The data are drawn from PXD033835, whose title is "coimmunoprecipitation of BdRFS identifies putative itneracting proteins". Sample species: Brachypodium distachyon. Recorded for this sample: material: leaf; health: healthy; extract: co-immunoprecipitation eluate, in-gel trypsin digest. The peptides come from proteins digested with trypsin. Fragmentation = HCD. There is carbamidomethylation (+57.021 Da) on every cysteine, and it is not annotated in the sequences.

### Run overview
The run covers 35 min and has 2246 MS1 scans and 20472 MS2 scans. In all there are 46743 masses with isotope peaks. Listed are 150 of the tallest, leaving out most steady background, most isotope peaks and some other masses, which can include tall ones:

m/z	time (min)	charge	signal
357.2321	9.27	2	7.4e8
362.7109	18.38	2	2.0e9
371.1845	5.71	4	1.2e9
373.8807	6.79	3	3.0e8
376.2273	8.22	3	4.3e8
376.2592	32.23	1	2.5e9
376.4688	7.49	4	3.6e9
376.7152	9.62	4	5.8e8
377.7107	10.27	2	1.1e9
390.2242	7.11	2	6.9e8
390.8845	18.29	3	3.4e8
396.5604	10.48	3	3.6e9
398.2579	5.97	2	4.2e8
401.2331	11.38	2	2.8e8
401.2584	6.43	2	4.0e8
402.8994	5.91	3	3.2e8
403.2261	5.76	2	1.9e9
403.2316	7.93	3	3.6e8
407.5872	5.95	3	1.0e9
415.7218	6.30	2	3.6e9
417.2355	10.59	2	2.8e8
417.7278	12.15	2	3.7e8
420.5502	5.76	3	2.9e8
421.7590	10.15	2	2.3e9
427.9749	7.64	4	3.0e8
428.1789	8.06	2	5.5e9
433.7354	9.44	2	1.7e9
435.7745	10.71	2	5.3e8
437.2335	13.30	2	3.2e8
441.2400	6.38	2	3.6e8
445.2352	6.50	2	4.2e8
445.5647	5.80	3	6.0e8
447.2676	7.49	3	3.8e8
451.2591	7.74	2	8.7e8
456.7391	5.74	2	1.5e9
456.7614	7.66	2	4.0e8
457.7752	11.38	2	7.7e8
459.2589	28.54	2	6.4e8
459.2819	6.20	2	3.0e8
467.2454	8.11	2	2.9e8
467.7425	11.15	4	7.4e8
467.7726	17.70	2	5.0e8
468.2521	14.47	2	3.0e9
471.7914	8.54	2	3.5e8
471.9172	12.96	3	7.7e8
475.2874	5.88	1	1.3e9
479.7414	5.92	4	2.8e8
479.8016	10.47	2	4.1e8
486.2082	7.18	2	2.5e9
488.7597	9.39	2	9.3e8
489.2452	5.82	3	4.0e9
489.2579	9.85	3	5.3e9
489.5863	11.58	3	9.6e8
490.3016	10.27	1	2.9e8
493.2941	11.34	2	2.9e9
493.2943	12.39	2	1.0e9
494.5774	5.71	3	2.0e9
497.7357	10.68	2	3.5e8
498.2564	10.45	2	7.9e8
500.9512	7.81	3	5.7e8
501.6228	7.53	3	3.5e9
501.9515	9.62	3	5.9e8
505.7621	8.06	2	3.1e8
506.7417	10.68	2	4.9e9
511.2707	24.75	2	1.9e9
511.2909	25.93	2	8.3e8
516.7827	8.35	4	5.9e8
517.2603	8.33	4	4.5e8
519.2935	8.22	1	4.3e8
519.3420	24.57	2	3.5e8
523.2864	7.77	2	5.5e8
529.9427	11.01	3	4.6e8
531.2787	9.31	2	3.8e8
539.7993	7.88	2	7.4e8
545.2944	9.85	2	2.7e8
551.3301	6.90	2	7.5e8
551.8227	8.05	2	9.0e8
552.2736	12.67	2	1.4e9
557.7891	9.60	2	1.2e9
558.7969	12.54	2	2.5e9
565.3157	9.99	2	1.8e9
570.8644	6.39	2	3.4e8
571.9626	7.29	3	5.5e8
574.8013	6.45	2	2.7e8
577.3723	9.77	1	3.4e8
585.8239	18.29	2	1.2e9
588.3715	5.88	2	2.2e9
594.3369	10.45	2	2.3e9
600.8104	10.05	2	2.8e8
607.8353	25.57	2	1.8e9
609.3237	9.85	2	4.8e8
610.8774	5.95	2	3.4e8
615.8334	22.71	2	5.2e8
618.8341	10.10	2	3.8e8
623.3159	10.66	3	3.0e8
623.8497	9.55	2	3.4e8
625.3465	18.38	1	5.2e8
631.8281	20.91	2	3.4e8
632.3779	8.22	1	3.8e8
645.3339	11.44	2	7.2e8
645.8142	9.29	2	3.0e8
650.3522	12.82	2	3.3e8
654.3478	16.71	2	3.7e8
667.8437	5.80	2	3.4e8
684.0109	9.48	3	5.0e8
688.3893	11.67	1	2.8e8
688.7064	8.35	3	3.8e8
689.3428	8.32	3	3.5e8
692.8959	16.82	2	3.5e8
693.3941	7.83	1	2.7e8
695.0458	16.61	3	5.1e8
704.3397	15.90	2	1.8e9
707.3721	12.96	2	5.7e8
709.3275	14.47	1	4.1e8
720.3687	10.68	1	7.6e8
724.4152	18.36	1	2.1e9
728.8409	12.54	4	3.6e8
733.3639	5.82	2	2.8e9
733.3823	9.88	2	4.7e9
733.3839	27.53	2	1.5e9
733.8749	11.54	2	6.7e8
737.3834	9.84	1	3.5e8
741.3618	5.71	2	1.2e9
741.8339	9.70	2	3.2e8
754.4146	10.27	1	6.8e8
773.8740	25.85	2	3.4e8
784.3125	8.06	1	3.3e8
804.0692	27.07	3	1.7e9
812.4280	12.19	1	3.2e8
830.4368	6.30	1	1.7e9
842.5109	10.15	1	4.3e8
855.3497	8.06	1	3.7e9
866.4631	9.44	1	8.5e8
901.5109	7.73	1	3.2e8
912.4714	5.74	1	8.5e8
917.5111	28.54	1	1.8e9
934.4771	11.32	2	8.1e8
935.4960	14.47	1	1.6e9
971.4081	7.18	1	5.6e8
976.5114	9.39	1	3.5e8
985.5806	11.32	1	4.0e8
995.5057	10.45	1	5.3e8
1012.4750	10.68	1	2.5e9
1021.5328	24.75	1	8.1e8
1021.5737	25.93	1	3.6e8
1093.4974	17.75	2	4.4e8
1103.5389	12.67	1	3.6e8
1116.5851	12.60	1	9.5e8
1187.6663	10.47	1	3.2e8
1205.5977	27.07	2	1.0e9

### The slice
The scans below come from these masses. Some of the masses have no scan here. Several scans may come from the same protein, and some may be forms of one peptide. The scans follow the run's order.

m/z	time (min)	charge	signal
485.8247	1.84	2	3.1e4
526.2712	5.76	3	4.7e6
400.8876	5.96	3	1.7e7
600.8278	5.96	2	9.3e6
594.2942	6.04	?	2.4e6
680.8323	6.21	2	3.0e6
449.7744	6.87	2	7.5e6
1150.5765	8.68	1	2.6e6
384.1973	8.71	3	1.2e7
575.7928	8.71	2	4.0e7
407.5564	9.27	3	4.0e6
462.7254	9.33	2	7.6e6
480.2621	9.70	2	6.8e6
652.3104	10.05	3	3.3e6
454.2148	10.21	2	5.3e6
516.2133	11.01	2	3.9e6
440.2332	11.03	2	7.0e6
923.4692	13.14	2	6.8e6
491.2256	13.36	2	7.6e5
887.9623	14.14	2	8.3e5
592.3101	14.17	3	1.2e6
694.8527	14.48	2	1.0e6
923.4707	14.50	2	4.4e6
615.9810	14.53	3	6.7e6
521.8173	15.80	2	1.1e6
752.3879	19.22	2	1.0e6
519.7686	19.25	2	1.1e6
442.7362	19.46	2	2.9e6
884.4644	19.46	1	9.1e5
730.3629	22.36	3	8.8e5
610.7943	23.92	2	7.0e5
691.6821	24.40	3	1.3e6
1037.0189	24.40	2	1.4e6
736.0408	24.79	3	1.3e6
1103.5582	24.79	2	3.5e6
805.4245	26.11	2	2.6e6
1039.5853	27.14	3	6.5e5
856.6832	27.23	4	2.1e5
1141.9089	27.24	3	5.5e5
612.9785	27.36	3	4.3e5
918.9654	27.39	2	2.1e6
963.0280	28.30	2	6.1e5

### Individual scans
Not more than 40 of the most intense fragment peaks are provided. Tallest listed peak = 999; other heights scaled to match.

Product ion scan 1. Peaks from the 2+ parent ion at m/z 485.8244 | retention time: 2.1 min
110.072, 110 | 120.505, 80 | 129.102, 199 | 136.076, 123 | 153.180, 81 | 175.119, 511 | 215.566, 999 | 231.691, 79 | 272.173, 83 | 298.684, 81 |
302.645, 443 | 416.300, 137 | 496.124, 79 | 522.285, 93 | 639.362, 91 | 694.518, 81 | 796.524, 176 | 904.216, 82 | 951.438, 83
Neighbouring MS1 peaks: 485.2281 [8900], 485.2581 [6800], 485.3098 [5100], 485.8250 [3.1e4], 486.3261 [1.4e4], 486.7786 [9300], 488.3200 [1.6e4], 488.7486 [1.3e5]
Top candidate: no peptide assigned

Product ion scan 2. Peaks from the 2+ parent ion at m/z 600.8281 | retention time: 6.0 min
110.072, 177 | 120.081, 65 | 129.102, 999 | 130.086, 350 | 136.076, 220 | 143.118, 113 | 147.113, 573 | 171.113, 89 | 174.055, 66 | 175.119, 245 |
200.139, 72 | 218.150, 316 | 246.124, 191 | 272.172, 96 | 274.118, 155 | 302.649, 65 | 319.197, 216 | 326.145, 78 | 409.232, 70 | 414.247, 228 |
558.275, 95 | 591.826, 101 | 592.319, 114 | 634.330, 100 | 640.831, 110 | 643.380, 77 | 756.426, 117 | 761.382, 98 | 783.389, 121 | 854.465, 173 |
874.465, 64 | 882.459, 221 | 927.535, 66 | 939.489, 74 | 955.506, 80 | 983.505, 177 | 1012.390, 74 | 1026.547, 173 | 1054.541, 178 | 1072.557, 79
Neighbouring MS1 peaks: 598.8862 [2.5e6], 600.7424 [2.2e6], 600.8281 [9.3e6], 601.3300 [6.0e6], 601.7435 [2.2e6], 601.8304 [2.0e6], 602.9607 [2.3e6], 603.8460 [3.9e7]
Top candidate: SWQRPAGVTAK
Confidence in the match: 99%
Could also be: nothing close
From: PsbP C-terminal domain-containing protein (LOC100840022, I1I8I7)
Peak identities: 129.102 [y1-H2O]; 147.113 [y1]; 130.086 [y1-NH3]; 218.150 [y2]; 882.459 [b8]; 319.197 [y3]; 246.124 [a2]; 1054.541 [b10]; 983.505 [b9]; 1026.547 [a10]; 854.465 [a8]; 274.118 [b2]; 783.389 [b7]; 592.319 [parent-NH3²⁺]; 591.826 [parent-H2O²⁺]; 558.275 [b4]; 955.506 [a9]; 643.380 [y7]; 200.139 [y2-H2O]; 927.535 [y9]

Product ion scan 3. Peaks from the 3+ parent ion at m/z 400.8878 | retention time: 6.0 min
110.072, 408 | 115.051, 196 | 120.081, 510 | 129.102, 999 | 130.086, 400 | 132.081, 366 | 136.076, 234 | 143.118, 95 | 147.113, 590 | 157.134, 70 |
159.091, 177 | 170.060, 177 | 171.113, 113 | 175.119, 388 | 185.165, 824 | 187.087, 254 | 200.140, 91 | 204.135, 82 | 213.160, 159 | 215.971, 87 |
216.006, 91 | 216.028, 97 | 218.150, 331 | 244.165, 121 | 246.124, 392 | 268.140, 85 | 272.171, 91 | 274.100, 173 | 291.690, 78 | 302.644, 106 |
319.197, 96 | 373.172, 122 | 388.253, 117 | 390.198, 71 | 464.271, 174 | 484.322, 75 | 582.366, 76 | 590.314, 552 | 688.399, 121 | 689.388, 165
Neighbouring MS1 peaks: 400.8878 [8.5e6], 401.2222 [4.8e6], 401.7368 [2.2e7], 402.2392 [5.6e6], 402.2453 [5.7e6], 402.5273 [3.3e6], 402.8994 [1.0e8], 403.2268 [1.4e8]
The same neutral mass as scan 2, in a different charge state and at about the same time. Shared peaks include that scan's y1, y2 and y3.
Top candidate: SWQRPAGVTAK
Confidence in the match: 90%
Could also be: nothing close
From: PsbP C-terminal domain-containing protein (LOC100840022, I1I8I7)
Peak identities: 129.102 [y1-H2O]; 147.113 [y1]; 130.086 [y1-NH3]; 246.124 [a2]; 218.150 [y2]; 159.091 [imm(W)]; 464.271 [y9²⁺]; 319.197 [y3]; 200.140 [y2-H2O]

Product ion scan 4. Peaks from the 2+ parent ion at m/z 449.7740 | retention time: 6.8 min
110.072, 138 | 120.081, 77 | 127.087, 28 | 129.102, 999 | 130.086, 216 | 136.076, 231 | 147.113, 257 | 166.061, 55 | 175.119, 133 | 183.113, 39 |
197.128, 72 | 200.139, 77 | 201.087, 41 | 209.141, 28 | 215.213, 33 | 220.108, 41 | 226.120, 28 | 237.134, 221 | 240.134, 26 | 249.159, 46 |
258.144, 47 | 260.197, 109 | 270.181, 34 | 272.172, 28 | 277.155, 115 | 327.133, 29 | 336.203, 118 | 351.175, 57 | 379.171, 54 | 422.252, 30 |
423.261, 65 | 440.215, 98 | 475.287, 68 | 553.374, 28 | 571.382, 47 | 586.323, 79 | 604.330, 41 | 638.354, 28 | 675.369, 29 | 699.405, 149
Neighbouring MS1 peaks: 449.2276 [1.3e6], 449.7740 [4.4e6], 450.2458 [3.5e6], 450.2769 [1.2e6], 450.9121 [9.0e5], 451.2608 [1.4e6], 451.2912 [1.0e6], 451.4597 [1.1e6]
Top candidate: AKLYYLK
Confidence in the match: 99%
Could also be: nothing close
From: Uncharacterized protein (LOC100842552, I1IC53)
Peak identities: 129.102 [y1-H2O]; 147.113 [y1]; 136.076 [imm(Y)]; 130.086 [y1-NH3]; 699.405 [y5]; 260.197 [y2]; 440.215 [int LYY]; 586.323 [y4]; 200.139 [b2]; 423.261 [y3]; 183.113 [b2-NH3]

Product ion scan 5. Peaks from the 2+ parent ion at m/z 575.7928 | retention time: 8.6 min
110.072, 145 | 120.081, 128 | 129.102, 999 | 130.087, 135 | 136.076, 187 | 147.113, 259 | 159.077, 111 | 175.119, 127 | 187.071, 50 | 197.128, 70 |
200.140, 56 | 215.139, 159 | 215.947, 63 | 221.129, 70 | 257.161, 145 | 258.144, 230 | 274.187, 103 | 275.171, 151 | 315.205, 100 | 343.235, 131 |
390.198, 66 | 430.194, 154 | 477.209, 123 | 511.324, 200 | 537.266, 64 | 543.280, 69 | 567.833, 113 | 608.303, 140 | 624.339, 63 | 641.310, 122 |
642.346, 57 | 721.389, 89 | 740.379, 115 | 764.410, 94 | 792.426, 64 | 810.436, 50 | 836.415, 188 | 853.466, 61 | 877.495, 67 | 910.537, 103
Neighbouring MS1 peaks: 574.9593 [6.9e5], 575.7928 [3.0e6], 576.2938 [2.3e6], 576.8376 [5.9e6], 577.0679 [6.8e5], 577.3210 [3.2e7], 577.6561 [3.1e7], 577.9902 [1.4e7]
Top candidate: KADDPYSINK
Confidence in the match: 99%
Could also be: nothing close
From: Myb/SANT-like domain-containing protein (LOC100845531, A0A0Q3G701)
Peak identities: 129.102 [y1-H2O]; 147.113 [y1]; 836.415 [y7]; 136.076 [imm(Y)]; 430.194 [b4]; 130.087 [y1-NH3]; 721.389 [y6]; 624.339 [y5]; 200.140 [b2]

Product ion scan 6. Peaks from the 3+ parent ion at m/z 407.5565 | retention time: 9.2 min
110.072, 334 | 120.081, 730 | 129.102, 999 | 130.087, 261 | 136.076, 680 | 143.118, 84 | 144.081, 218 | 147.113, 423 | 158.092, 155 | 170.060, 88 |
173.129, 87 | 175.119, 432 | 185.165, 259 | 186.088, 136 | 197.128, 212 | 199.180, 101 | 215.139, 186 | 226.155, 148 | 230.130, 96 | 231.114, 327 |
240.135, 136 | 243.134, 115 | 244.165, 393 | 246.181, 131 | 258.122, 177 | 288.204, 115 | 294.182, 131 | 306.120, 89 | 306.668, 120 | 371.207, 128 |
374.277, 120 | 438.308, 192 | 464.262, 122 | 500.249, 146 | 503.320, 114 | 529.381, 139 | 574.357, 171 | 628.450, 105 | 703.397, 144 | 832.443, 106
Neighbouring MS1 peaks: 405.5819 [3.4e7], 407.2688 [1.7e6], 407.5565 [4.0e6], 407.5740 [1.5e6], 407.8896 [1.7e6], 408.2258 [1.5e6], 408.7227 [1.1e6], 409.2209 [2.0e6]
Top candidate: QFIEEAEKVK
Confidence in the match: 99%
Could also be: nothing close
From: Uncharacterized protein (LOC100842552, I1IC53)
Peak identities: 129.102 [y1-H2O]; 120.081 [imm(F)]; 147.113 [y1]; 130.087 [y1-NH3]; 258.122 [b2-H2O]; 574.357 [y5]; 500.249 [b4-H2O]; 703.397 [y6]; 246.181 [y2]; 371.207 [b3-H2O]; 464.262 [y8-H2O²⁺]; 374.277 [y3]; 503.320 [y4]; 832.443 [y7]

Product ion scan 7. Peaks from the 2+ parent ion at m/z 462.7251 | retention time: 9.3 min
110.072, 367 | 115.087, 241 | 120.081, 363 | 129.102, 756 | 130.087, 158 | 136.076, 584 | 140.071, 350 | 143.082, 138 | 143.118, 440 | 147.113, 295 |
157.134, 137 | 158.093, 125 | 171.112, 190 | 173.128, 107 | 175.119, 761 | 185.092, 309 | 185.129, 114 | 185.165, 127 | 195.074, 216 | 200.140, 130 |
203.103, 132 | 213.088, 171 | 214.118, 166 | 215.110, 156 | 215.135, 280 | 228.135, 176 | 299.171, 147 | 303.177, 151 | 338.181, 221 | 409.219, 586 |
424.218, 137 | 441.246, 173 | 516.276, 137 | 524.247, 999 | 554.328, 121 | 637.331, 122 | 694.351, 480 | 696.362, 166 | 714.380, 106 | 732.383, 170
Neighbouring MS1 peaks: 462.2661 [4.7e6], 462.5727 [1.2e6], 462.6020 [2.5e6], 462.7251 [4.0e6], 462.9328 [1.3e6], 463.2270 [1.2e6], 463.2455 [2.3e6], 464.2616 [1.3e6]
Top candidate: ETGLDAYR
Confidence in the match: 98%
Could also be: nothing close
From: 4-hydroxy-7-methoxy-3-oxo-3,4-dihydro-2H-1,4-benzoxazin-2-yl glucosidebeta-D-glucosidase (BRADI_2g09200v3, A0A0Q3ICQ0)
Peak identities: 524.247 [y4]; 175.119 [y1]; 409.219 [y3]; 136.076 [imm(Y)]; 694.351 [y6]; 338.181 [y2]; 213.088 [b2-H2O]; 203.103 [a2]; 158.093 [y1-NH3]; 637.331 [y5]

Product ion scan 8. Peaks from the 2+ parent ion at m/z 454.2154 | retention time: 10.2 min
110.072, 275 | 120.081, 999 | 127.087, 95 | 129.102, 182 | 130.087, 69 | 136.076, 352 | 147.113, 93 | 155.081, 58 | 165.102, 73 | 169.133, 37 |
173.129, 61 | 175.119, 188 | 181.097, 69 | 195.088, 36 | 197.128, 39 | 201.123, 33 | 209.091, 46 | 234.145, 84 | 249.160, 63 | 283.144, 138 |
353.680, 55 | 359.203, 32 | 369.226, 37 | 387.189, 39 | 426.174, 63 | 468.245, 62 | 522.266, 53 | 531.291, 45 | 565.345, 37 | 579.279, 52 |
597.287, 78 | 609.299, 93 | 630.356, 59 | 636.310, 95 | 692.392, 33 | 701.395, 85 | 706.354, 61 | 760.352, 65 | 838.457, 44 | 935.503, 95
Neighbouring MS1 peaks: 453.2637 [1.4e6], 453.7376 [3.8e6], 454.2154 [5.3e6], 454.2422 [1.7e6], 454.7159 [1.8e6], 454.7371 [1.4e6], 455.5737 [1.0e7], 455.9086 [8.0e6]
Top candidate: FYESFSK
Confidence in the match: 99%
Could also be: nothing close
From: Histidine kinase/HSP90-like ATPase domain-containing protein (LOC100838713, I1I8C1)
Peak identities: 120.081 [imm(F)]; 136.076 [imm(Y)]; 129.102 [y1-H2O]; 283.144 [a2]; 147.113 [y1]; 234.145 [y2]; 597.287 [y5]; 130.087 [y1-NH3]; 760.352 [y6]; 468.245 [y4]; 579.279 [y5-H2O]

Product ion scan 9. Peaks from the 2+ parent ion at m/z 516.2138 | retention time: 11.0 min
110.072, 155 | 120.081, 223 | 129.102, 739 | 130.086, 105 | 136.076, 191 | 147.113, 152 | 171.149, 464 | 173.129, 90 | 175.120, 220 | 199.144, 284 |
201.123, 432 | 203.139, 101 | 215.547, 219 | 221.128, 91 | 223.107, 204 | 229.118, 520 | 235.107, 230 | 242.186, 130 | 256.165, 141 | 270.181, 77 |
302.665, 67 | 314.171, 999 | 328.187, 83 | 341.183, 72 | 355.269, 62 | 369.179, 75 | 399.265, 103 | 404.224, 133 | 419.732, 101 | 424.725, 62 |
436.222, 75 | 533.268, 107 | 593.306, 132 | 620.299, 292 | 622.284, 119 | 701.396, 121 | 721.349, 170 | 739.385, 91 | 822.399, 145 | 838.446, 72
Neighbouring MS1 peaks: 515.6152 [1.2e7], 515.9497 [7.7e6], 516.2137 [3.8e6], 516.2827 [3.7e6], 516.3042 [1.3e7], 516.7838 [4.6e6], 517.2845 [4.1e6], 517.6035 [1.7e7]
Top candidate: DFM(+15.99)ADMSAK
Confidence in the match: 90%
Could also be: nothing close
From: 4-hydroxy-7-methoxy-3-oxo-3,4-dihydro-2H-1,4-benzoxazin-2-yl glucosidebeta-D-glucosidase (BRADI_2g09200v3, A0A0Q3ICQ0)
Peak identities: 129.102 [y1-H2O]; 201.123 [y2-NH3]; 235.107 [a2]; 120.081 [imm(F)]; 147.113 [y1]; 622.284 [y6]; 130.086 [y1-NH3]; 436.222 [y4]

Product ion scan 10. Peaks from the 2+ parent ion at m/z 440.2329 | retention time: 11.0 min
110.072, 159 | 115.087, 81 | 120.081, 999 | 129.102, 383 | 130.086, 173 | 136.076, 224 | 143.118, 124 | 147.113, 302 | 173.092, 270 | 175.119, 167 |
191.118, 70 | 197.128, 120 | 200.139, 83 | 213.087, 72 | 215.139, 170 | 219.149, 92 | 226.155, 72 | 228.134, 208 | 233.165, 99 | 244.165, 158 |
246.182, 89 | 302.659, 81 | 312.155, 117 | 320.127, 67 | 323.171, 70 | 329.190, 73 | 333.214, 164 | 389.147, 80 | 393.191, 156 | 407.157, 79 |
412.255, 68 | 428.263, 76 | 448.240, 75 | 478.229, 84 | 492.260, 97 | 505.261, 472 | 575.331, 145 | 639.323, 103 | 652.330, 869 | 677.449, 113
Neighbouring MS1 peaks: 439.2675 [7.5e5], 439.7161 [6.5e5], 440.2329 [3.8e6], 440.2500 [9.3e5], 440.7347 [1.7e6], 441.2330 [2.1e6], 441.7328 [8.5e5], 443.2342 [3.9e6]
Top candidate: GGIFGDSVK
Confidence in the match: 99%
Could also be: nothing close
From: Glutathione peroxidase (LOC100840484, I1J0G2)
Peak identities: 120.081 [imm(F)]; 652.330 [y6]; 505.261 [y5]; 129.102 [y1-H2O]; 147.113 [y1]; 228.134 [b3]; 130.086 [y1-NH3]; 333.214 [y3]; 246.182 [y2]; 200.139 [a3]; 407.157 [int FGDS]; 448.240 [y4]

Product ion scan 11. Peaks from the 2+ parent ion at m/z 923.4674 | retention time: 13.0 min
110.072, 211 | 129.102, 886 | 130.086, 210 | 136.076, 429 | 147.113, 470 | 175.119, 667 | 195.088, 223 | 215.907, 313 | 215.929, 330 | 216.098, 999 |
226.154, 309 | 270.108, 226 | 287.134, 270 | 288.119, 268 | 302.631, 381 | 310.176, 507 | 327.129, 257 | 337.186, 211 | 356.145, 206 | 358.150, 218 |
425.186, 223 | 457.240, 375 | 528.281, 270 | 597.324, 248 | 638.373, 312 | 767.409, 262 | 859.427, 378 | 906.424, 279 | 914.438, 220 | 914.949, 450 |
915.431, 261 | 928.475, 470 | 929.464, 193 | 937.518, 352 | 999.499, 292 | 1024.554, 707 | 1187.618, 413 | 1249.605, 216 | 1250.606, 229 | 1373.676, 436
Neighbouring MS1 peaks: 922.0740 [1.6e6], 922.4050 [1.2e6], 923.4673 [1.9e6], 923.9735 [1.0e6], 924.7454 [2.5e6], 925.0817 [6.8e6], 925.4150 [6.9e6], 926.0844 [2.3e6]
Top candidate: KPEEITKEEYAAFYK
Confidence in the match: 99%
Could also be: nothing close
From: Histidine kinase/HSP90-like ATPase domain-containing protein (LOC100838713, I1I8C1)
Peak identities: 129.102 [y1-H2O]; 310.176 [y2]; 147.113 [y1]; 914.949 [parent-NH3²⁺]; 136.076 [imm(Y)]; 457.240 [y3]; 226.154 [b2]; 528.281 [y4]; 597.324 [b5]; 1250.606 [y10 isotope]; 1249.605 [y10]; 337.186 [b3-H2O]; 130.086 [y1-NH3]; 356.145 [int PEE]

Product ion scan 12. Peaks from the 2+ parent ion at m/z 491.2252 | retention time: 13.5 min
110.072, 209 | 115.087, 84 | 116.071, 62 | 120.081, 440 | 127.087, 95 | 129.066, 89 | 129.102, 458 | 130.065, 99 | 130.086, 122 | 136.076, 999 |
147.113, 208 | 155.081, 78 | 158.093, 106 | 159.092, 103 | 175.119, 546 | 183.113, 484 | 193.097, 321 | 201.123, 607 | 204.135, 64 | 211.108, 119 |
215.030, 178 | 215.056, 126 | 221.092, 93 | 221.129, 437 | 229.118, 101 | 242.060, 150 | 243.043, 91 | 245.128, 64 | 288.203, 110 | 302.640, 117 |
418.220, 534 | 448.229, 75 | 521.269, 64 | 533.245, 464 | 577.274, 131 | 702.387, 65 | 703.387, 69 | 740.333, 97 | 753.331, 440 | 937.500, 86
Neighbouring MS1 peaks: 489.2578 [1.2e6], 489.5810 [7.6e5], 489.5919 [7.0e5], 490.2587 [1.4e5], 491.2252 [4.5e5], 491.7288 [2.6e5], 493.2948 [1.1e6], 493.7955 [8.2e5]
Top candidate: EVGYDGWR
Confidence in the match: 95%
Could also be: nothing close
From: alpha-amylase (LOC100821502, I1HQX9)
Peak identities: 136.076 [imm(Y)]; 201.123 [a2]; 175.119 [y1]; 418.220 [y3]; 533.245 [y4]; 753.331 [y6]; 193.097 [int GY-CO]; 211.108 [b2-H2O]; 158.093 [y1-NH3]; 159.092 [imm(W)]; 229.118 [b2]; 221.092 [int GY]

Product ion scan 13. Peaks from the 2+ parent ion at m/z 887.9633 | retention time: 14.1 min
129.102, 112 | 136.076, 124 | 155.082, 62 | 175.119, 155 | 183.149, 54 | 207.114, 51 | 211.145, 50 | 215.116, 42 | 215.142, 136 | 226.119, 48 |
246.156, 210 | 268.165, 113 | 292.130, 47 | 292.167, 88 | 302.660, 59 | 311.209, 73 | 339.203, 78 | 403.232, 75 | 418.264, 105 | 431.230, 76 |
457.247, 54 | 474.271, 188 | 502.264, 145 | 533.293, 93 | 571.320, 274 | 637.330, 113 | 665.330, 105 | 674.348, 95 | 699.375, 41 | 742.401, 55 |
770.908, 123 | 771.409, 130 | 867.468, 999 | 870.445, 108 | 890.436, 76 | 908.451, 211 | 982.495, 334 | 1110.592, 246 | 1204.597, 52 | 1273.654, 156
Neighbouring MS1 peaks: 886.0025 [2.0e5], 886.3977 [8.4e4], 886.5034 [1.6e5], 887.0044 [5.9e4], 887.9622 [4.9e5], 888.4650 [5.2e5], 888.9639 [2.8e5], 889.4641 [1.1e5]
Top candidate: YAGPLYKDPAQPVEAR
Confidence in the match: 99%
Could also be: nothing close
From: Beta-glucosidase (LOC100845030, A0A0Q3GQG2)
Peak identities: 867.468 [y8]; 982.495 [y9]; 571.320 [y5]; 1110.592 [y10]; 908.451 [b8]; 246.156 [y2]; 474.271 [y4]; 1273.654 [y11]; 175.119 [y1]; 502.264 [b5]; 771.409 [y14²⁺ isotope]; 136.076 [imm(Y)]; 770.908 [y14²⁺]; 268.165 [int GPL]; 637.330 [y11²⁺]; 665.330 [b6]; 292.167 [int YK]; 339.203 [int AGPL]; 890.436 [b8-H2O]; 431.230 [int GPLY]; 155.082 [int GP]; 742.401 [y13²⁺]; 183.149 [int PL-CO]; 1204.597 [b11]; 207.114 [a2]; 211.145 [int PL]; 226.119 [int QP]; 292.130 [b3]; 699.375 [y6]

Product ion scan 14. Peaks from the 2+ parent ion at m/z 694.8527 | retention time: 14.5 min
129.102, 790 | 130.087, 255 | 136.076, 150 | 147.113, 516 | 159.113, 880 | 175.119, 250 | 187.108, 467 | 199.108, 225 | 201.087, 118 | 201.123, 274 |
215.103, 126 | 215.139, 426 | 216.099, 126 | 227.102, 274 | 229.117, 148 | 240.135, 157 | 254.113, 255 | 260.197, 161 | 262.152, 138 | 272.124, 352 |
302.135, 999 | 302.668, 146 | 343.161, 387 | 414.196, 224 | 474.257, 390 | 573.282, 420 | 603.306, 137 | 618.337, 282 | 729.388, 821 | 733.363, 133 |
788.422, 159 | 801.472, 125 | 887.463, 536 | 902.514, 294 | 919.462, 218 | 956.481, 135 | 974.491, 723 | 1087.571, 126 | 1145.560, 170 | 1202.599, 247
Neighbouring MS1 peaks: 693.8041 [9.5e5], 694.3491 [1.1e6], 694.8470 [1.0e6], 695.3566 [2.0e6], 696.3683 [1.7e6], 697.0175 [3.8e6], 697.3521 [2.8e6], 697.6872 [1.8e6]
Top candidate: SVDLSGTPEQISR
Confidence in the match: 99%
Could also be: nothing close
From: K Homology domain-containing protein (LOC100835547, I1HYV4)
Peak identities: 302.135 [b3]; 159.113 [a2]; 729.388 [y6]; 974.491 [y9]; 887.463 [y8]; 187.108 [b2]; 343.161 [int SGTP]; 227.102 [int PE]; 201.123 [int LS]; 175.119 [y1]; 1202.599 [y11]; 199.108 [int TP]; 229.117 [int DL]; 262.152 [y2]; 956.481 [y9-H2O]; 215.103 [int VD]; 1087.571 [y10]

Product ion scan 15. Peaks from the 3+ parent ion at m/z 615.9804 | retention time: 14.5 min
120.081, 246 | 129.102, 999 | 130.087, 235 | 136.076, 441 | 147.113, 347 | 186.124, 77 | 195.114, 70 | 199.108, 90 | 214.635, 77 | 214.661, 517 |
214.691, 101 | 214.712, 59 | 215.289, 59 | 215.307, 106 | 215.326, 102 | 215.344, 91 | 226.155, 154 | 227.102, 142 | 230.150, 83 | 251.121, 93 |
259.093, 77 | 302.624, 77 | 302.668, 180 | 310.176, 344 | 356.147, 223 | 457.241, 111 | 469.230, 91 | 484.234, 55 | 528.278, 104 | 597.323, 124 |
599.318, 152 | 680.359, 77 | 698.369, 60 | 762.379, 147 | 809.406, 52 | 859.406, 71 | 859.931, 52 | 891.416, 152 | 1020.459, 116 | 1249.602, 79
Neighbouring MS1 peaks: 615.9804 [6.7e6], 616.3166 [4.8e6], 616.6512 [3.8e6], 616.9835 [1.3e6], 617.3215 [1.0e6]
Same neutral mass as scan 11, in a different charge state, but 2 min later. Recurring here: that scan's b2, b5, y1, y2, y3, y4 and y10.
Top candidate: KPEEITKEEYAAFYK
Confidence in the match: 99%
Could also be: nothing close
From: Histidine kinase/HSP90-like ATPase domain-containing protein (LOC100838713, I1I8C1)
Peak identities: 129.102 [y1-H2O]; 136.076 [imm(Y)]; 147.113 [y1]; 310.176 [y2]; 120.081 [imm(F)]; 130.087 [y1-NH3]; 226.155 [b2]; 891.416 [y7]; 599.318 [y5]; 762.379 [y6]; 227.102 [int PE]; 597.323 [b5]; 1020.459 [y8]; 457.241 [y3]; 528.278 [y4]; 469.230 [int PEEI]; 199.108 [int PE-CO]; 230.150 [int TK]; 1249.602 [y10]; 259.093 [int EE]; 680.359 [b6-H2O]; 859.406 [y14²⁺]; 698.369 [b6]; 484.234 [b4]

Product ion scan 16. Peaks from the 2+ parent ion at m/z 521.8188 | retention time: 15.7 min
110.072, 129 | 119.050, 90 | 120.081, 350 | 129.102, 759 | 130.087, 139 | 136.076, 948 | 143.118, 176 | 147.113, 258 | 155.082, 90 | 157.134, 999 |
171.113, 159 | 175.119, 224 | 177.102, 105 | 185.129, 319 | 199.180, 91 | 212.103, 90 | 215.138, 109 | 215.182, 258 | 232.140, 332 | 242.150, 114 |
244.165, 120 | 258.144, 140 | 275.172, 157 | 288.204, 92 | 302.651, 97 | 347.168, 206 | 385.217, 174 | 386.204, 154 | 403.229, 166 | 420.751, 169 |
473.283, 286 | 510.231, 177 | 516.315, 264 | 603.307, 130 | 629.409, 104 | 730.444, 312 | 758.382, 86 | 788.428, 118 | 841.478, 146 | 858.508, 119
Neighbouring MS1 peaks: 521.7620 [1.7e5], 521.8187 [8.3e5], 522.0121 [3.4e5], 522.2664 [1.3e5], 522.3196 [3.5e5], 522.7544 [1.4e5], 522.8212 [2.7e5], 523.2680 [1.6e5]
Top candidate: ALQTLLQQK
Confidence in the match: 99%
Could also be: nothing close
From: alpha-amylase (LOC100821502, I1HQX9)
Peak identities: 157.134 [a2]; 129.102 [y1-H2O]; 185.129 [b2]; 730.444 [y6]; 516.315 [y4]; 147.113 [y1]; 385.217 [y3-H2O]; 420.751 [y7-H2O²⁺]; 403.229 [y3]; 275.172 [y2]; 386.204 [y3-NH3]; 841.478 [y7-NH3]; 258.144 [y2-NH3]; 130.087 [y1-NH3]; 858.508 [y7]; 629.409 [y5]

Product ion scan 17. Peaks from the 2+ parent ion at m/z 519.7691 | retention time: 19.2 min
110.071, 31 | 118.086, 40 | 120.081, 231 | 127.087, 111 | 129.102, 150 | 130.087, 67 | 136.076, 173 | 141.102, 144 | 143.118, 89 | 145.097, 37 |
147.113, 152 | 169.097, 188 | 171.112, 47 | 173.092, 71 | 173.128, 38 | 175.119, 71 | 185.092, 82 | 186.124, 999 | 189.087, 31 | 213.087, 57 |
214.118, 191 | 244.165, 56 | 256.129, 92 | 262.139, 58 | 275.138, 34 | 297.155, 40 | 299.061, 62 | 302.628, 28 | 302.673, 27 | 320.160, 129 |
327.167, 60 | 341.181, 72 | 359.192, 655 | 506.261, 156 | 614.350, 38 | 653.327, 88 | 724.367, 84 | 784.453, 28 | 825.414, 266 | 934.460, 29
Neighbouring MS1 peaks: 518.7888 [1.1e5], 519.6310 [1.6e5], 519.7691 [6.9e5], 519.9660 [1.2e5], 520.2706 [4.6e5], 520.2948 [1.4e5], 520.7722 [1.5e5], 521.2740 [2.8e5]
Top candidate: NVTAFFPDK
Confidence in the match: 99%
Could also be: nothing close
From: PsbP C-terminal domain-containing protein (LOC100840022, I1I8I7)
Peak identities: 186.124 [a2]; 359.192 [y3]; 825.414 [y7]; 120.081 [imm(F)]; 214.118 [b2]; 506.261 [y4]; 147.113 [y1]; 129.102 [y1-H2O]; 320.160 [int TAF]; 653.327 [y5]; 724.367 [y6]; 185.092 [int PD-CO]; 341.181 [y3-H2O]; 173.092 [int TA]; 130.087 [y1-NH3]; 327.167 [y5²⁺]; 262.139 [y2]; 213.087 [int PD]; 297.155 [b3-H2O]; 145.097 [int TA-CO]

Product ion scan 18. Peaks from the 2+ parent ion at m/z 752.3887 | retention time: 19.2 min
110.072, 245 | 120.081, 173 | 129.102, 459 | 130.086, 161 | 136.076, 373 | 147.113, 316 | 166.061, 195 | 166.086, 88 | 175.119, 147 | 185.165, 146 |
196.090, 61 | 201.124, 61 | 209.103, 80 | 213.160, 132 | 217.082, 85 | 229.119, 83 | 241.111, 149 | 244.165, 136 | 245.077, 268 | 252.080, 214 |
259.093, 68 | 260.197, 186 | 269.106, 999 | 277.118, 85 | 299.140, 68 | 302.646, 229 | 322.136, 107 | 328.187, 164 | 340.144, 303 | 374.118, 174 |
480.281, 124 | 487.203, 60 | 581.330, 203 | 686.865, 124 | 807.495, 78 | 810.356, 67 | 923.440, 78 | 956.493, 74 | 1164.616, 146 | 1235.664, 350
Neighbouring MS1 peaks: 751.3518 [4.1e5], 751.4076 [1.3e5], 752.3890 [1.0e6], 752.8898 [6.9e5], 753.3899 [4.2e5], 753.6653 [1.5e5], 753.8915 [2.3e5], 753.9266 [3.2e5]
Top candidate: MHANQDLITGYLK
Confidence in the match: 99%
Could also be: nothing close
From: Beta-glucosidase (LOC100845030, A0A0Q3GQG2)
Peak identities: 269.106 [b2]; 129.102 [y1-H2O]; 136.076 [imm(Y)]; 1235.664 [y11]; 147.113 [y1]; 340.144 [b3]; 110.072 [imm(H)]; 581.330 [y5]; 260.197 [y2]; 130.086 [y1-NH3]; 241.111 [a2]; 1164.616 [y10]; 480.281 [y4]; 686.865 [y12²⁺]; 322.136 [b3-H2O]; 229.119 [int DL]; 209.103 [int HA]; 923.440 [b8]; 807.495 [y7]; 810.356 [b7]; 201.124 [int DL-CO]

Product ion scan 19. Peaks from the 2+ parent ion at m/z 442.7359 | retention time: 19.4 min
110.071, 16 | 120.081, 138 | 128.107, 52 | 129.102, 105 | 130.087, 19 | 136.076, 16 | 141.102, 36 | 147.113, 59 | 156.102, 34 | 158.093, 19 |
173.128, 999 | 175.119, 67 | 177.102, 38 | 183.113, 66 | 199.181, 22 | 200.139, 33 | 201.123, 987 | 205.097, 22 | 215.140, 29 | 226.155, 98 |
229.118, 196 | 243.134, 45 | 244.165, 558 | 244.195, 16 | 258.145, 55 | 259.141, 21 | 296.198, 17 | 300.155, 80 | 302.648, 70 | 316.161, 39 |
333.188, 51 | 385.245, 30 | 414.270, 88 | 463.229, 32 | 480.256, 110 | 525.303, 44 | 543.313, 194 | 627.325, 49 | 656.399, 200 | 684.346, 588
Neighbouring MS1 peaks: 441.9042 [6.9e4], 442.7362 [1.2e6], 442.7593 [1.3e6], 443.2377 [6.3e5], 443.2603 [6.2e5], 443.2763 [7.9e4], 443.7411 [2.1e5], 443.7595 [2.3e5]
Top candidate: SIGFFGTR
Confidence in the match: 99%
Could also be: nothing close
From: Uncharacterized protein (LOC100841407, I1GX33)
Peak identities: 173.128 [a2]; 201.123 [b2]; 684.346 [y6]; 120.081 [imm(F)]; 480.256 [y4]; 175.119 [y1]; 183.113 [b2-H2O]; 258.145 [b3]; 333.188 [y3]; 627.325 [y5]; 316.161 [y3-NH3]; 177.102 [int GF-CO]; 463.229 [y4-NH3]; 205.097 [int GF]; 259.141 [y2-NH3]; 158.093 [y1-NH3]

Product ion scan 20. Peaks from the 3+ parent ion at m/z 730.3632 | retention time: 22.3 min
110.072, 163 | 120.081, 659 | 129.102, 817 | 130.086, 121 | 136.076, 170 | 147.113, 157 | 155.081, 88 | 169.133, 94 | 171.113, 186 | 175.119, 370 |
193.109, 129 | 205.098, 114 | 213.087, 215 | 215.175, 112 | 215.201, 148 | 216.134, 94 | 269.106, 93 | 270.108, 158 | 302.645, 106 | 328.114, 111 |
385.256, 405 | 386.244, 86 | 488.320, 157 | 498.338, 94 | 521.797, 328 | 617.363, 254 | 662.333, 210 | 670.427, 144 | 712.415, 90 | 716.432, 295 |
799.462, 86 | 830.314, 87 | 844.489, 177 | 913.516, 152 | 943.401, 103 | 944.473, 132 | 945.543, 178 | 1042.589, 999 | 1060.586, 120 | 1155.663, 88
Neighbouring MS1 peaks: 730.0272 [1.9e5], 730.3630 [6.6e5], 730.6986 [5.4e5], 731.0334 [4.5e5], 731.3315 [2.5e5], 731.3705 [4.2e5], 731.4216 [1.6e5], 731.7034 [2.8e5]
Top candidate: FGPDDDDGSKIPTQVETLVR
Confidence in the match: 99%
Could also be: nothing close
From: Uncharacterized protein (LOC100841407, I1GX33)
Peak identities: 1042.589 [y9]; 120.081 [imm(F)]; 175.119 [y1]; 521.797 [y9²⁺]; 716.432 [y6]; 617.363 [y5]; 213.087 [int PD]; 662.333 [y18³⁺]; 945.543 [y8]; 844.489 [y7]; 270.108 [int GPD]; 488.320 [y4]; 944.473 [y17²⁺]; 205.098 [b2]; 328.114 [int PDD]; 216.134 [int SK]; 155.081 [int GP]; 1155.663 [y10]

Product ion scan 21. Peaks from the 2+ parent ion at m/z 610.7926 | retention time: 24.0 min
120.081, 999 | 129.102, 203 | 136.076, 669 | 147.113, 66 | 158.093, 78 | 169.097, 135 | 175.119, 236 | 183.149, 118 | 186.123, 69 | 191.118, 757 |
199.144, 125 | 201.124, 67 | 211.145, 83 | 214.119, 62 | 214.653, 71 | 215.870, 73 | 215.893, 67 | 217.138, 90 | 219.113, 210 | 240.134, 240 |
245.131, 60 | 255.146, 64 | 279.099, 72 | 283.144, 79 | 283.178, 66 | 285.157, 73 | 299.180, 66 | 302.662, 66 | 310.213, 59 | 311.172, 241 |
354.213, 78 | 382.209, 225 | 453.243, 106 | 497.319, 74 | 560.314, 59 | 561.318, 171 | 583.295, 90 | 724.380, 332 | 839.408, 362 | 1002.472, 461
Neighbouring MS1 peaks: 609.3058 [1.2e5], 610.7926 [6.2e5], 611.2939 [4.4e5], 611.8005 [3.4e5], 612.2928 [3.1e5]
Top candidate: AFYDYCLLR
Confidence in the match: 99%
Could also be: nothing close
From: Gnk2-homologous domain-containing protein (LOC100831533, I1HM92)
Peak identities: 120.081 [imm(F)]; 191.118 [a2]; 136.076 [imm(Y)]; 1002.472 [y7]; 839.408 [y6]; 724.380 [y5]; 175.119 [y1]; 219.113 [b2]; 561.318 [y4]; 158.093 [y1-NH3]; 279.099 [int YD]

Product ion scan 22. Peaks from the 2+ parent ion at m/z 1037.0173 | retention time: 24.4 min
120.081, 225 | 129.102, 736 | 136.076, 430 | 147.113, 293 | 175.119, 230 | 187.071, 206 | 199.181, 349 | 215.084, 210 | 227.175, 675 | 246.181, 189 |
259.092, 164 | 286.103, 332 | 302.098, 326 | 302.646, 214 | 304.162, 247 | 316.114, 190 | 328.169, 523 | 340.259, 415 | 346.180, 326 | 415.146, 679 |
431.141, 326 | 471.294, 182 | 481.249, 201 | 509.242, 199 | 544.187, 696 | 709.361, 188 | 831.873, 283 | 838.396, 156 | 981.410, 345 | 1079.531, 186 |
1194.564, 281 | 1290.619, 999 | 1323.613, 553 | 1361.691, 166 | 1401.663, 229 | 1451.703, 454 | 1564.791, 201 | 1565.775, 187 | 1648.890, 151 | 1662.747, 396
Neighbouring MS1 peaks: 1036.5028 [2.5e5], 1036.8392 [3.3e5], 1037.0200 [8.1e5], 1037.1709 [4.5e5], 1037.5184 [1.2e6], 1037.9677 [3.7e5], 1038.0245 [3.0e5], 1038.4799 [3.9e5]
Top candidate: MTLYLKEDQLEYLEER
Confidence in the match: 99%
Could also be: nothing close
From: Histidine kinase/HSP90-like ATPase domain-containing protein (LOC100838713, I1I8C1)
Peak identities: 1323.613 [y10]; 328.169 [b3-H2O]; 1451.703 [y11]; 136.076 [imm(Y)]; 346.180 [b3]; 1194.564 [y9]; 304.162 [y2]; 175.119 [y1]; 215.084 [b2-H2O]; 481.249 [a4]; 1564.791 [y12]; 509.242 [b4]; 1079.531 [y8]; 838.396 [y6]

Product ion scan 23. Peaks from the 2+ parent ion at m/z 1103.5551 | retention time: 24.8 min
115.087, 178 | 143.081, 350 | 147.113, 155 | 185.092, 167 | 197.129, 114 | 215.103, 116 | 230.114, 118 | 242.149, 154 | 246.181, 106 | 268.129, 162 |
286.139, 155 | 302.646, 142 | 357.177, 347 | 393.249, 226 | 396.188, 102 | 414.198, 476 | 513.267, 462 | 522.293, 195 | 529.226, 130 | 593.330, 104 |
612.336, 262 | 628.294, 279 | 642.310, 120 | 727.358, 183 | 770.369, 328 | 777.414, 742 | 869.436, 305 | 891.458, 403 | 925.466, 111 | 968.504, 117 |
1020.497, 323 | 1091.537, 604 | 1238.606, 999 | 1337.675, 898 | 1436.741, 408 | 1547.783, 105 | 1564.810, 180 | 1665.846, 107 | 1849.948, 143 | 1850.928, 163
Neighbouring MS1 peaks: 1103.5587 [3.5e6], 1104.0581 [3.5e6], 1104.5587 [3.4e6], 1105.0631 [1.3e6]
Top candidate: AAVDPSTQVVFAENPSAEFVK
Confidence in the match: 99%
Could also be: nothing close
From: Beta-glucosidase (LOC100845030, A0A0Q3GQG2)
Peak identities: 1238.606 [y11]; 1337.675 [y12]; 777.414 [y7]; 1091.537 [y10]; 414.198 [int PSTQ]; 513.267 [int PSTQV]; 1436.741 [y13]; 891.458 [y8]; 143.081 [b2]; 357.177 [b4]; 770.369 [b8]; 1020.497 [y9]; 869.436 [b9]; 612.336 [int PSTQVV]; 393.249 [y3]; 522.293 [y4]; 1564.810 [y14]; 115.087 [a2]; 185.092 [int PS]; 286.139 [int AVD]; 147.113 [y1]; 242.149 [b3]; 1849.948 [y17]; 642.310 [b7]; 230.114 [int TQ]; 968.504 [b10]; 215.103 [int VD]; 925.466 [y17²⁺]; 1665.846 [y15]; 246.181 [y2]; 1547.783 [y14-NH3]; 593.330 [y5]

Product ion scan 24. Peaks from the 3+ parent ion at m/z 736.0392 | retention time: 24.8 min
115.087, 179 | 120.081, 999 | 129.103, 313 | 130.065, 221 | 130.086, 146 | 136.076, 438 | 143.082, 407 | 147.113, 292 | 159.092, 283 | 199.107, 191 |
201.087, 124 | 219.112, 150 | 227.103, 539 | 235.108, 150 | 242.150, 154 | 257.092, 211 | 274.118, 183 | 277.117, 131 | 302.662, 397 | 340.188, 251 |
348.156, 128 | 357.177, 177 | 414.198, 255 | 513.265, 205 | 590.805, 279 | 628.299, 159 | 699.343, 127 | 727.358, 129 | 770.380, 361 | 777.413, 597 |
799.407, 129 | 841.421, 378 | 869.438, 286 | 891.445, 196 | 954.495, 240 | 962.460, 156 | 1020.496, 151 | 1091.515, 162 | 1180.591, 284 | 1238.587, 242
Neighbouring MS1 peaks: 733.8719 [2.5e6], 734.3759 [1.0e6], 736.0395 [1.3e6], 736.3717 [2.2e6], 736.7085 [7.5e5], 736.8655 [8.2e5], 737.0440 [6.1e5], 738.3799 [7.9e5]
The same neutral mass as scan 23, at another charge and at about the same time. The peaks in common include that scan's b2, b3, b4, b9, y1, y7 and y9.
Top candidate: AAVDPSTQVVFAENPSAEFVK
Confidence in the match: 99%
Could also be: nothing close
From: Beta-glucosidase (LOC100845030, A0A0Q3GQG2)
Peak identities: 120.081 [imm(F)]; 777.413 [y7]; 143.082 [b2]; 129.103 [y1-H2O]; 147.113 [y1]; 869.438 [b9]; 414.198 [int PSTQ]; 513.265 [int PSTQV]; 115.087 [a2]; 357.177 [b4]; 242.150 [b3]; 1020.496 [y9]; 219.112 [int FA]; 130.086 [y1-NH3]; 277.117 [int EF]; 348.156 [int FAE]; 201.087 [int AE]

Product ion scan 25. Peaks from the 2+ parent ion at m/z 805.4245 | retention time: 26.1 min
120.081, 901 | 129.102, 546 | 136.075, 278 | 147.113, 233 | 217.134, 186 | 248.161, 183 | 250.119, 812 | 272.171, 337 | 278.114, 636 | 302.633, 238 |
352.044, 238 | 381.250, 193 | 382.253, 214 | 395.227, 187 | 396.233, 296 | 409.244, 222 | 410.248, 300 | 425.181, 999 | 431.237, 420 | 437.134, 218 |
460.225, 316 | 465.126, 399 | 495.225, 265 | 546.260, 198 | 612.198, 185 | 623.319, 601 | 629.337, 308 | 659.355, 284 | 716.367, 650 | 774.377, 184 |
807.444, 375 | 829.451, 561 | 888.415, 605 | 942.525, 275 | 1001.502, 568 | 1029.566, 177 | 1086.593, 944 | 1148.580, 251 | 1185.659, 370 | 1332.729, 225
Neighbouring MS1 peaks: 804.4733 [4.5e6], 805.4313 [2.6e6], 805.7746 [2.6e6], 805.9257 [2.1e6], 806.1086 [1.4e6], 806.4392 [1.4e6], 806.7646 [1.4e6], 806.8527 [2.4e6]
Top candidate: NYFVGSLLSGGGSVPR
Confidence in the match: 99%
Could also be: nothing close
From: Beta-glucosidase (LOC100845030, A0A0Q3GQG2)
Peak identities: 425.181 [b3]; 1086.593 [y12]; 120.081 [imm(F)]; 250.119 [a2]; 716.367 [y8]; 278.114 [b2]; 829.451 [y9]; 1185.659 [y13]; 272.171 [y2]; 629.337 [y7]; 136.075 [imm(Y)]; 942.525 [y10]; 1332.729 [y14]; 1029.566 [y11]

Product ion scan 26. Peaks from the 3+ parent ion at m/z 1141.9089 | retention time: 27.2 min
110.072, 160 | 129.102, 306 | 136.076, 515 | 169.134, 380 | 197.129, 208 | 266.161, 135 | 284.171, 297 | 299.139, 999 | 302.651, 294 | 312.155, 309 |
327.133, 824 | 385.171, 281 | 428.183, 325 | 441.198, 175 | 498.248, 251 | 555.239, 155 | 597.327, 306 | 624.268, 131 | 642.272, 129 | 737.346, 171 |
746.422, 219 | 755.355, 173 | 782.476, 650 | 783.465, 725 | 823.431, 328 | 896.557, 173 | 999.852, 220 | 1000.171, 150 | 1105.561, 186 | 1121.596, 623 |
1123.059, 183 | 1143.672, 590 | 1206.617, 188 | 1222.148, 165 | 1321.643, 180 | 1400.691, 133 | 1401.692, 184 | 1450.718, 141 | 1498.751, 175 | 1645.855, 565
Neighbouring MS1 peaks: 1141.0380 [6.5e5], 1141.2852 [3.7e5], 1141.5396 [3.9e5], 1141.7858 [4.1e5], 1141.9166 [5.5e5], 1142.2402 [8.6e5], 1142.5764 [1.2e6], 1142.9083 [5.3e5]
Top candidate: YYTPVDENSIPTGEIVPVKDTPFDFTTLHK
Confidence in the match: 90%
Could also be: nothing close
From: Aldose 1-epimerase (LOC100837094, I1I2W4)
Peak identities: 299.139 [a2]; 327.133 [b2]; 1121.596 [y20²⁺]; 1645.855 [y14]; 136.076 [imm(Y)]; 169.134 [int PV-CO]; 823.431 [y14²⁺]; 428.183 [b3]; 312.155 [int PVD]; 129.102 [y1-H2O]; 597.327 [int PTGEIV]; 284.171 [y2]; 385.171 [int PTGE]; 746.422 [y6]; 197.129 [int PV]; 1206.617 [y10]; 1105.561 [y9]; 1321.643 [y11]; 1498.751 [y27²⁺]; 441.198 [int PVDE]; 110.072 [imm(H)]; 555.239 [int PVDEN]; 266.161 [y2-H2O]; 1400.691 [y25²⁺]; 642.272 [int PVDENS]

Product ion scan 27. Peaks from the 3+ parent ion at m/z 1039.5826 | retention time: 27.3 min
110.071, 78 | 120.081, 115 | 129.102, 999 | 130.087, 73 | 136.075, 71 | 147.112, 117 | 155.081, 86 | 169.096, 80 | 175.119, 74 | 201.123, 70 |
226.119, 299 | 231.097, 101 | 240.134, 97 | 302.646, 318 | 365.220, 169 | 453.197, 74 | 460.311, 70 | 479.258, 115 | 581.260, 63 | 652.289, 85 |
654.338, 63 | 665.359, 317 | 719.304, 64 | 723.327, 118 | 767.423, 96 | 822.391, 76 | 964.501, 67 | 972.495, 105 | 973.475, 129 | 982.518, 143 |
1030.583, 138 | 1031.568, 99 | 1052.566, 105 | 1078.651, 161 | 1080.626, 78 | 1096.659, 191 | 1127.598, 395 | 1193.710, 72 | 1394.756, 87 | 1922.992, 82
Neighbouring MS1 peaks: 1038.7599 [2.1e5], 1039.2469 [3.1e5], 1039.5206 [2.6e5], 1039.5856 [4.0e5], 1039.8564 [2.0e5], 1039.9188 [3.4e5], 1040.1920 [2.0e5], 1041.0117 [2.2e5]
Top candidate: AEKPDLLTVILPQSLNKQPPESQELLSK selected as M+1
Confidence in the match: 80%
Could also be: AEKPDLLTVILPQSLN(+0.98)KQPPESQELLSK, probability 5%; something else, probability 15%
From: Uncharacterized protein (LOC100841407, I1GX33)
Peak identities (best match): 129.102 [y1-H2O]; 1127.598 [y10]; 147.112 [y1]; 767.423 [b7]; 1922.992 [y17]; 1080.626 [b10]; 130.087 [y1-NH3]; 1193.710 [b11]; 460.311 [y4]; 654.338 [b6]

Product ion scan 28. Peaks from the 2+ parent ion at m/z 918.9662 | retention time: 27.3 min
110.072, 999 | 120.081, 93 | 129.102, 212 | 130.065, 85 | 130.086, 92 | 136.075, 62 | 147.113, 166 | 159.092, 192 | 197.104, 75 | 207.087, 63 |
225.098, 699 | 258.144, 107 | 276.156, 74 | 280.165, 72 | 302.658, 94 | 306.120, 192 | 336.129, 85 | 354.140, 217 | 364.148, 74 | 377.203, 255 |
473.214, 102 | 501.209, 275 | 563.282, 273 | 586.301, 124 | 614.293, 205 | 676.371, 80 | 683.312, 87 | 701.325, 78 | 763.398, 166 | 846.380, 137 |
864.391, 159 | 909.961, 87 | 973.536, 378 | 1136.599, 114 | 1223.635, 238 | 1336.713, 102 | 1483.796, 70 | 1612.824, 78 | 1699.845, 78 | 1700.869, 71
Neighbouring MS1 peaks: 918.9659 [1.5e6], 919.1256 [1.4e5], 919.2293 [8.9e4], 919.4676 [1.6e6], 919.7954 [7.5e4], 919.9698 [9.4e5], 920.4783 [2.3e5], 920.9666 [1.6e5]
Top candidate: HSEFISYPISLWTEK
Confidence in the match: 99%
Could also be: nothing close
From: Histidine kinase/HSP90-like ATPase domain-containing protein (LOC100838713, I1I8C1)
Peak identities: 110.072 [imm(H)]; 225.098 [b2]; 973.536 [y8]; 501.209 [b4]; 563.282 [y4]; 377.203 [y3]; 1223.635 [y10]; 354.140 [b3]; 129.102 [y1-H2O]; 614.293 [b5]; 159.092 [imm(W)]; 147.113 [y1]; 763.398 [y6]; 864.391 [b7]; 846.380 [b7-H2O]; 586.301 [a5]; 1136.599 [y9]; 258.144 [y2-H2O]; 473.214 [a4]; 1336.713 [y11]; 120.081 [imm(F)]; 130.086 [y1-NH3]; 683.312 [b6-H2O]; 909.961 [parent-H2O²⁺]; 336.129 [b3-H2O]; 676.371 [y5]; 1612.824 [y13]; 1699.845 [y14]; 701.325 [b6]; 197.104 [a2]; 276.156 [y2]; 364.148 [int SEF]; 1483.796 [y12]; 207.087 [b2-H2O]; 136.075 [imm(Y)]

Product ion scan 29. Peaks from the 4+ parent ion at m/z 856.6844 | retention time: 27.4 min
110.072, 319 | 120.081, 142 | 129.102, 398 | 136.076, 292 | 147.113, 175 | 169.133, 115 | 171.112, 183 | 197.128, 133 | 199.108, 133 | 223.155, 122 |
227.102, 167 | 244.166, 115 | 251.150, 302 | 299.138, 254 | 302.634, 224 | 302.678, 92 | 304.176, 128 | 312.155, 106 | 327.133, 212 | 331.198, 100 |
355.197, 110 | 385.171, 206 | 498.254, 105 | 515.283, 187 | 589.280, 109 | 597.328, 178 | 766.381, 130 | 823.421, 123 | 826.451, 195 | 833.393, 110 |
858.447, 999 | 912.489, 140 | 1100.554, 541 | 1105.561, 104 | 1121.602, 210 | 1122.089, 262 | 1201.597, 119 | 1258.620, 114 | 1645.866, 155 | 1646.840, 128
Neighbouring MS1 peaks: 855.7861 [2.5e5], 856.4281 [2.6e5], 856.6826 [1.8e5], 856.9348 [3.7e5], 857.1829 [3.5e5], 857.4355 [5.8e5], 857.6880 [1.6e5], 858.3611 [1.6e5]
The same neutral mass as scan 26, in a different charge state and at about the same time. Recurring here: scan 26's b2, y9, y14, y14²⁺ and y20²⁺.
Top candidate: YYTPVDENSIPTGEIVPVKDTPFDFTTLHK
Confidence in the match: 60%
Could also be: something else, probability 40%
From: Aldose 1-epimerase (LOC100837094, I1I2W4), if the peptide is right
Peak identities: 1100.554 [b20-H2O²⁺]; 129.102 [y1-H2O]; 110.072 [imm(H)]; 136.076 [imm(Y)]; 299.138 [a2]; 327.133 [b2]; 1121.602 [y20²⁺]; 385.171 [int PTGE]; 597.328 [int PTGEIV]; 147.113 [y1]; 1645.866 [y14]; 120.081 [imm(F)]; 766.381 [y13-NH3²⁺]; 823.421 [y14²⁺]; 312.155 [int PVD]; 498.254 [int PTGEI]; 1105.561 [y9]

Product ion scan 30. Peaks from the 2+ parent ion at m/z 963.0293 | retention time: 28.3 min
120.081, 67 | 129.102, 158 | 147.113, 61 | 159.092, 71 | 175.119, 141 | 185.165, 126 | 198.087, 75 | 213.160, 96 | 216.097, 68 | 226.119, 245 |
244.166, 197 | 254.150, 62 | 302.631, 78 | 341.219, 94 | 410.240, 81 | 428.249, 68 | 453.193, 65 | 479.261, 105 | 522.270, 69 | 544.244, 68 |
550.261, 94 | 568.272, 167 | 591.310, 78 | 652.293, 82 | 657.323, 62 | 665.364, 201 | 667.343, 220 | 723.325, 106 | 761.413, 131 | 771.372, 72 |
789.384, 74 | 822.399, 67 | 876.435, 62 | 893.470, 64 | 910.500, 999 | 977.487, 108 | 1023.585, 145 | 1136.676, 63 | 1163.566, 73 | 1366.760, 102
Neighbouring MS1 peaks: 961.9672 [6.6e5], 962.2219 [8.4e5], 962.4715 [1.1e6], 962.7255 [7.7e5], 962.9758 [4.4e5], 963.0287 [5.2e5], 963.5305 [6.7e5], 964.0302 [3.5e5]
Top candidate: IVQSMTELIPGLQGDVPK
Confidence in the match: 99%
Could also be: nothing close
From: Beta-glucosidase (LOC100845030, A0A0Q3GQG2)
Peak identities: 910.500 [y9]; 244.166 [y2]; 568.272 [int PGLQGD]; 129.102 [y1-H2O]; 1023.585 [y10]; 185.165 [a2]; 1366.760 [y13]; 213.160 [b2]; 341.219 [b3]; 410.240 [b4-H2O]; 198.087 [int QS-H2O]; 789.384 [b7]; 771.372 [b7-H2O]; 216.097 [int QS]; 428.249 [b4]; 893.470 [y9-NH3]; 1136.676 [y11]; 147.113 [y1]

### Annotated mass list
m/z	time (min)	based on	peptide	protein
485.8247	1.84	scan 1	unknown	-
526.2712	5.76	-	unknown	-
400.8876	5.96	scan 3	SWQRPAGVTAK	PsbP C-terminal domain-containing protein (I1I8I7)
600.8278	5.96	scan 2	SWQRPAGVTAK	PsbP C-terminal domain-containing protein (I1I8I7)
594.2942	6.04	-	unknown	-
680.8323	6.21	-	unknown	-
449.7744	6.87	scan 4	AKLYYLK	Uncharacterized protein (I1IC53)
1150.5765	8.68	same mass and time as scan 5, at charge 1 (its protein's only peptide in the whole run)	KADDPYSINK	Myb/SANT-like domain-containing protein (A0A0Q3G701) (rests on one peptide)
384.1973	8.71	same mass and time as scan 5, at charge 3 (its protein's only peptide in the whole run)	KADDPYSINK	Myb/SANT-like domain-containing protein (A0A0Q3G701) (rests on one peptide)
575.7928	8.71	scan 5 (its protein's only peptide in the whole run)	KADDPYSINK	Myb/SANT-like domain-containing protein (A0A0Q3G701) (rests on one peptide)
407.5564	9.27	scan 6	QFIEEAEKVK	Uncharacterized protein (I1IC53)
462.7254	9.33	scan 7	ETGLDAYR	4-hydroxy-7-methoxy-3-oxo-3,4-dihydro-2H-1,4-benzoxazin-2-yl glucosidebeta-D-glucosidase (A0A0Q3ICQ0)
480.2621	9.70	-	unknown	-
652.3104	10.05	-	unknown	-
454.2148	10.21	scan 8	FYESFSK	Histidine kinase/HSP90-like ATPase domain-containing protein (I1I8C1)
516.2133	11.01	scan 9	DFM(+15.99)ADMSAK	4-hydroxy-7-methoxy-3-oxo-3,4-dihydro-2H-1,4-benzoxazin-2-yl glucosidebeta-D-glucosidase (A0A0Q3ICQ0)
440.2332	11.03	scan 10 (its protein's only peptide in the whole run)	GGIFGDSVK	Glutathione peroxidase (I1J0G2) (rests on one peptide)
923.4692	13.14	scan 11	KPEEITKEEYAAFYK	Histidine kinase/HSP90-like ATPase domain-containing protein (I1I8C1)
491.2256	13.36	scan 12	EVGYDGWR	alpha-amylase (I1HQX9)
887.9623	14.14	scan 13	YAGPLYKDPAQPVEAR	Beta-glucosidase (A0A0Q3GQG2)
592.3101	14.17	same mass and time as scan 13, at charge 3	YAGPLYKDPAQPVEAR	Beta-glucosidase (A0A0Q3GQG2)
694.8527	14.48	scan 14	SVDLSGTPEQISR	K Homology domain-containing protein (I1HYV4)
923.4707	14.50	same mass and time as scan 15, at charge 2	KPEEITKEEYAAFYK	Histidine kinase/HSP90-like ATPase domain-containing protein (I1I8C1)
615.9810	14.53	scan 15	KPEEITKEEYAAFYK	Histidine kinase/HSP90-like ATPase domain-containing protein (I1I8C1)
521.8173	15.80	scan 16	ALQTLLQQK	alpha-amylase (I1HQX9)
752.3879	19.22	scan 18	MHANQDLITGYLK	Beta-glucosidase (A0A0Q3GQG2)
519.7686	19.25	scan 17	NVTAFFPDK	PsbP C-terminal domain-containing protein (I1I8I7)
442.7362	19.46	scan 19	SIGFFGTR	Uncharacterized protein (I1GX33)
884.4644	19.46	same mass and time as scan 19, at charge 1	SIGFFGTR	Uncharacterized protein (I1GX33)
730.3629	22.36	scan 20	FGPDDDDGSKIPTQVETLVR	Uncharacterized protein (I1GX33)
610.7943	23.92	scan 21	AFYDYCLLR	Gnk2-homologous domain-containing protein (I1HM92)
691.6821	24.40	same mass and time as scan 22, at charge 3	MTLYLKEDQLEYLEER	Histidine kinase/HSP90-like ATPase domain-containing protein (I1I8C1)
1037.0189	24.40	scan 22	MTLYLKEDQLEYLEER	Histidine kinase/HSP90-like ATPase domain-containing protein (I1I8C1)
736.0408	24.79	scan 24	AAVDPSTQVVFAENPSAEFVK	Beta-glucosidase (A0A0Q3GQG2)
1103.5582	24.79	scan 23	AAVDPSTQVVFAENPSAEFVK	Beta-glucosidase (A0A0Q3GQG2)
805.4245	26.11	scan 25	NYFVGSLLSGGGSVPR	Beta-glucosidase (A0A0Q3GQG2)
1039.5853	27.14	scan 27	AEKPDLLTVILPQSLNKQPPESQELLSK selected as M+1 (uncertain)	Uncharacterized protein (I1GX33)
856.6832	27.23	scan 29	YYTPVDENSIPTGEIVPVKDTPFDFTTLHK (uncertain)	Aldose 1-epimerase (I1I2W4), if the peptide is right
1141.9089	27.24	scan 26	YYTPVDENSIPTGEIVPVKDTPFDFTTLHK	Aldose 1-epimerase (I1I2W4)
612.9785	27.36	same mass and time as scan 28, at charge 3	HSEFISYPISLWTEK	Histidine kinase/HSP90-like ATPase domain-containing protein (I1I8C1)
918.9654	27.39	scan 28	HSEFISYPISLWTEK	Histidine kinase/HSP90-like ATPase domain-containing protein (I1I8C1)
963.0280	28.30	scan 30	IVQSMTELIPGLQGDVPK	Beta-glucosidase (A0A0Q3GQG2)

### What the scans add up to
- Scans 2, 3 and 17: 2 peptides of PsbP C-terminal domain-containing protein (LOC100840022, I1I8I7). These scans cover residues 126-134 and 174-184 of its 257 residues.
- Scans 4 and 6: 2 peptides of Uncharacterized protein (LOC100842552, I1IC53). These scans cover residues 117-126 and 204-210 of its 220 residues.
- Scans 7 and 9: 2 peptides of 4-hydroxy-7-methoxy-3-oxo-3,4-dihydro-2H-1,4-benzoxazin-2-yl glucosidebeta-D-glucosidase (BRADI_2g09200v3, A0A0Q3ICQ0). These scans cover residues 108-115 and 365-373 of its 502 residues.
- Scans 8, 11, 15, 22 and 28: 4 peptides of Histidine kinase/HSP90-like ATPase domain-containing protein (LOC100838713, I1I8C1). These scans cover residues 174-189, 198-212, 273-287 and 410-416 of its 700 residues.
- Scans 12 and 16: 2 peptides of alpha-amylase (LOC100821502, I1HQX9). These scans cover residues 329-337 and 638-645 of its 868 residues.
- Scans 13, 18, 23, 24, 25 and 30: 5 peptides of Beta-glucosidase (LOC100845030, A0A0Q3GQG2). These scans cover residues 67-82, 114-129, 236-253, 328-340 and 520-540 of its 673 residues.
- Scans 19, 20 and 27: 3 peptides of Uncharacterized protein (LOC100841407, I1GX33). These scans cover residues 91-110, 142-149 and 192-219 of its 283 residues.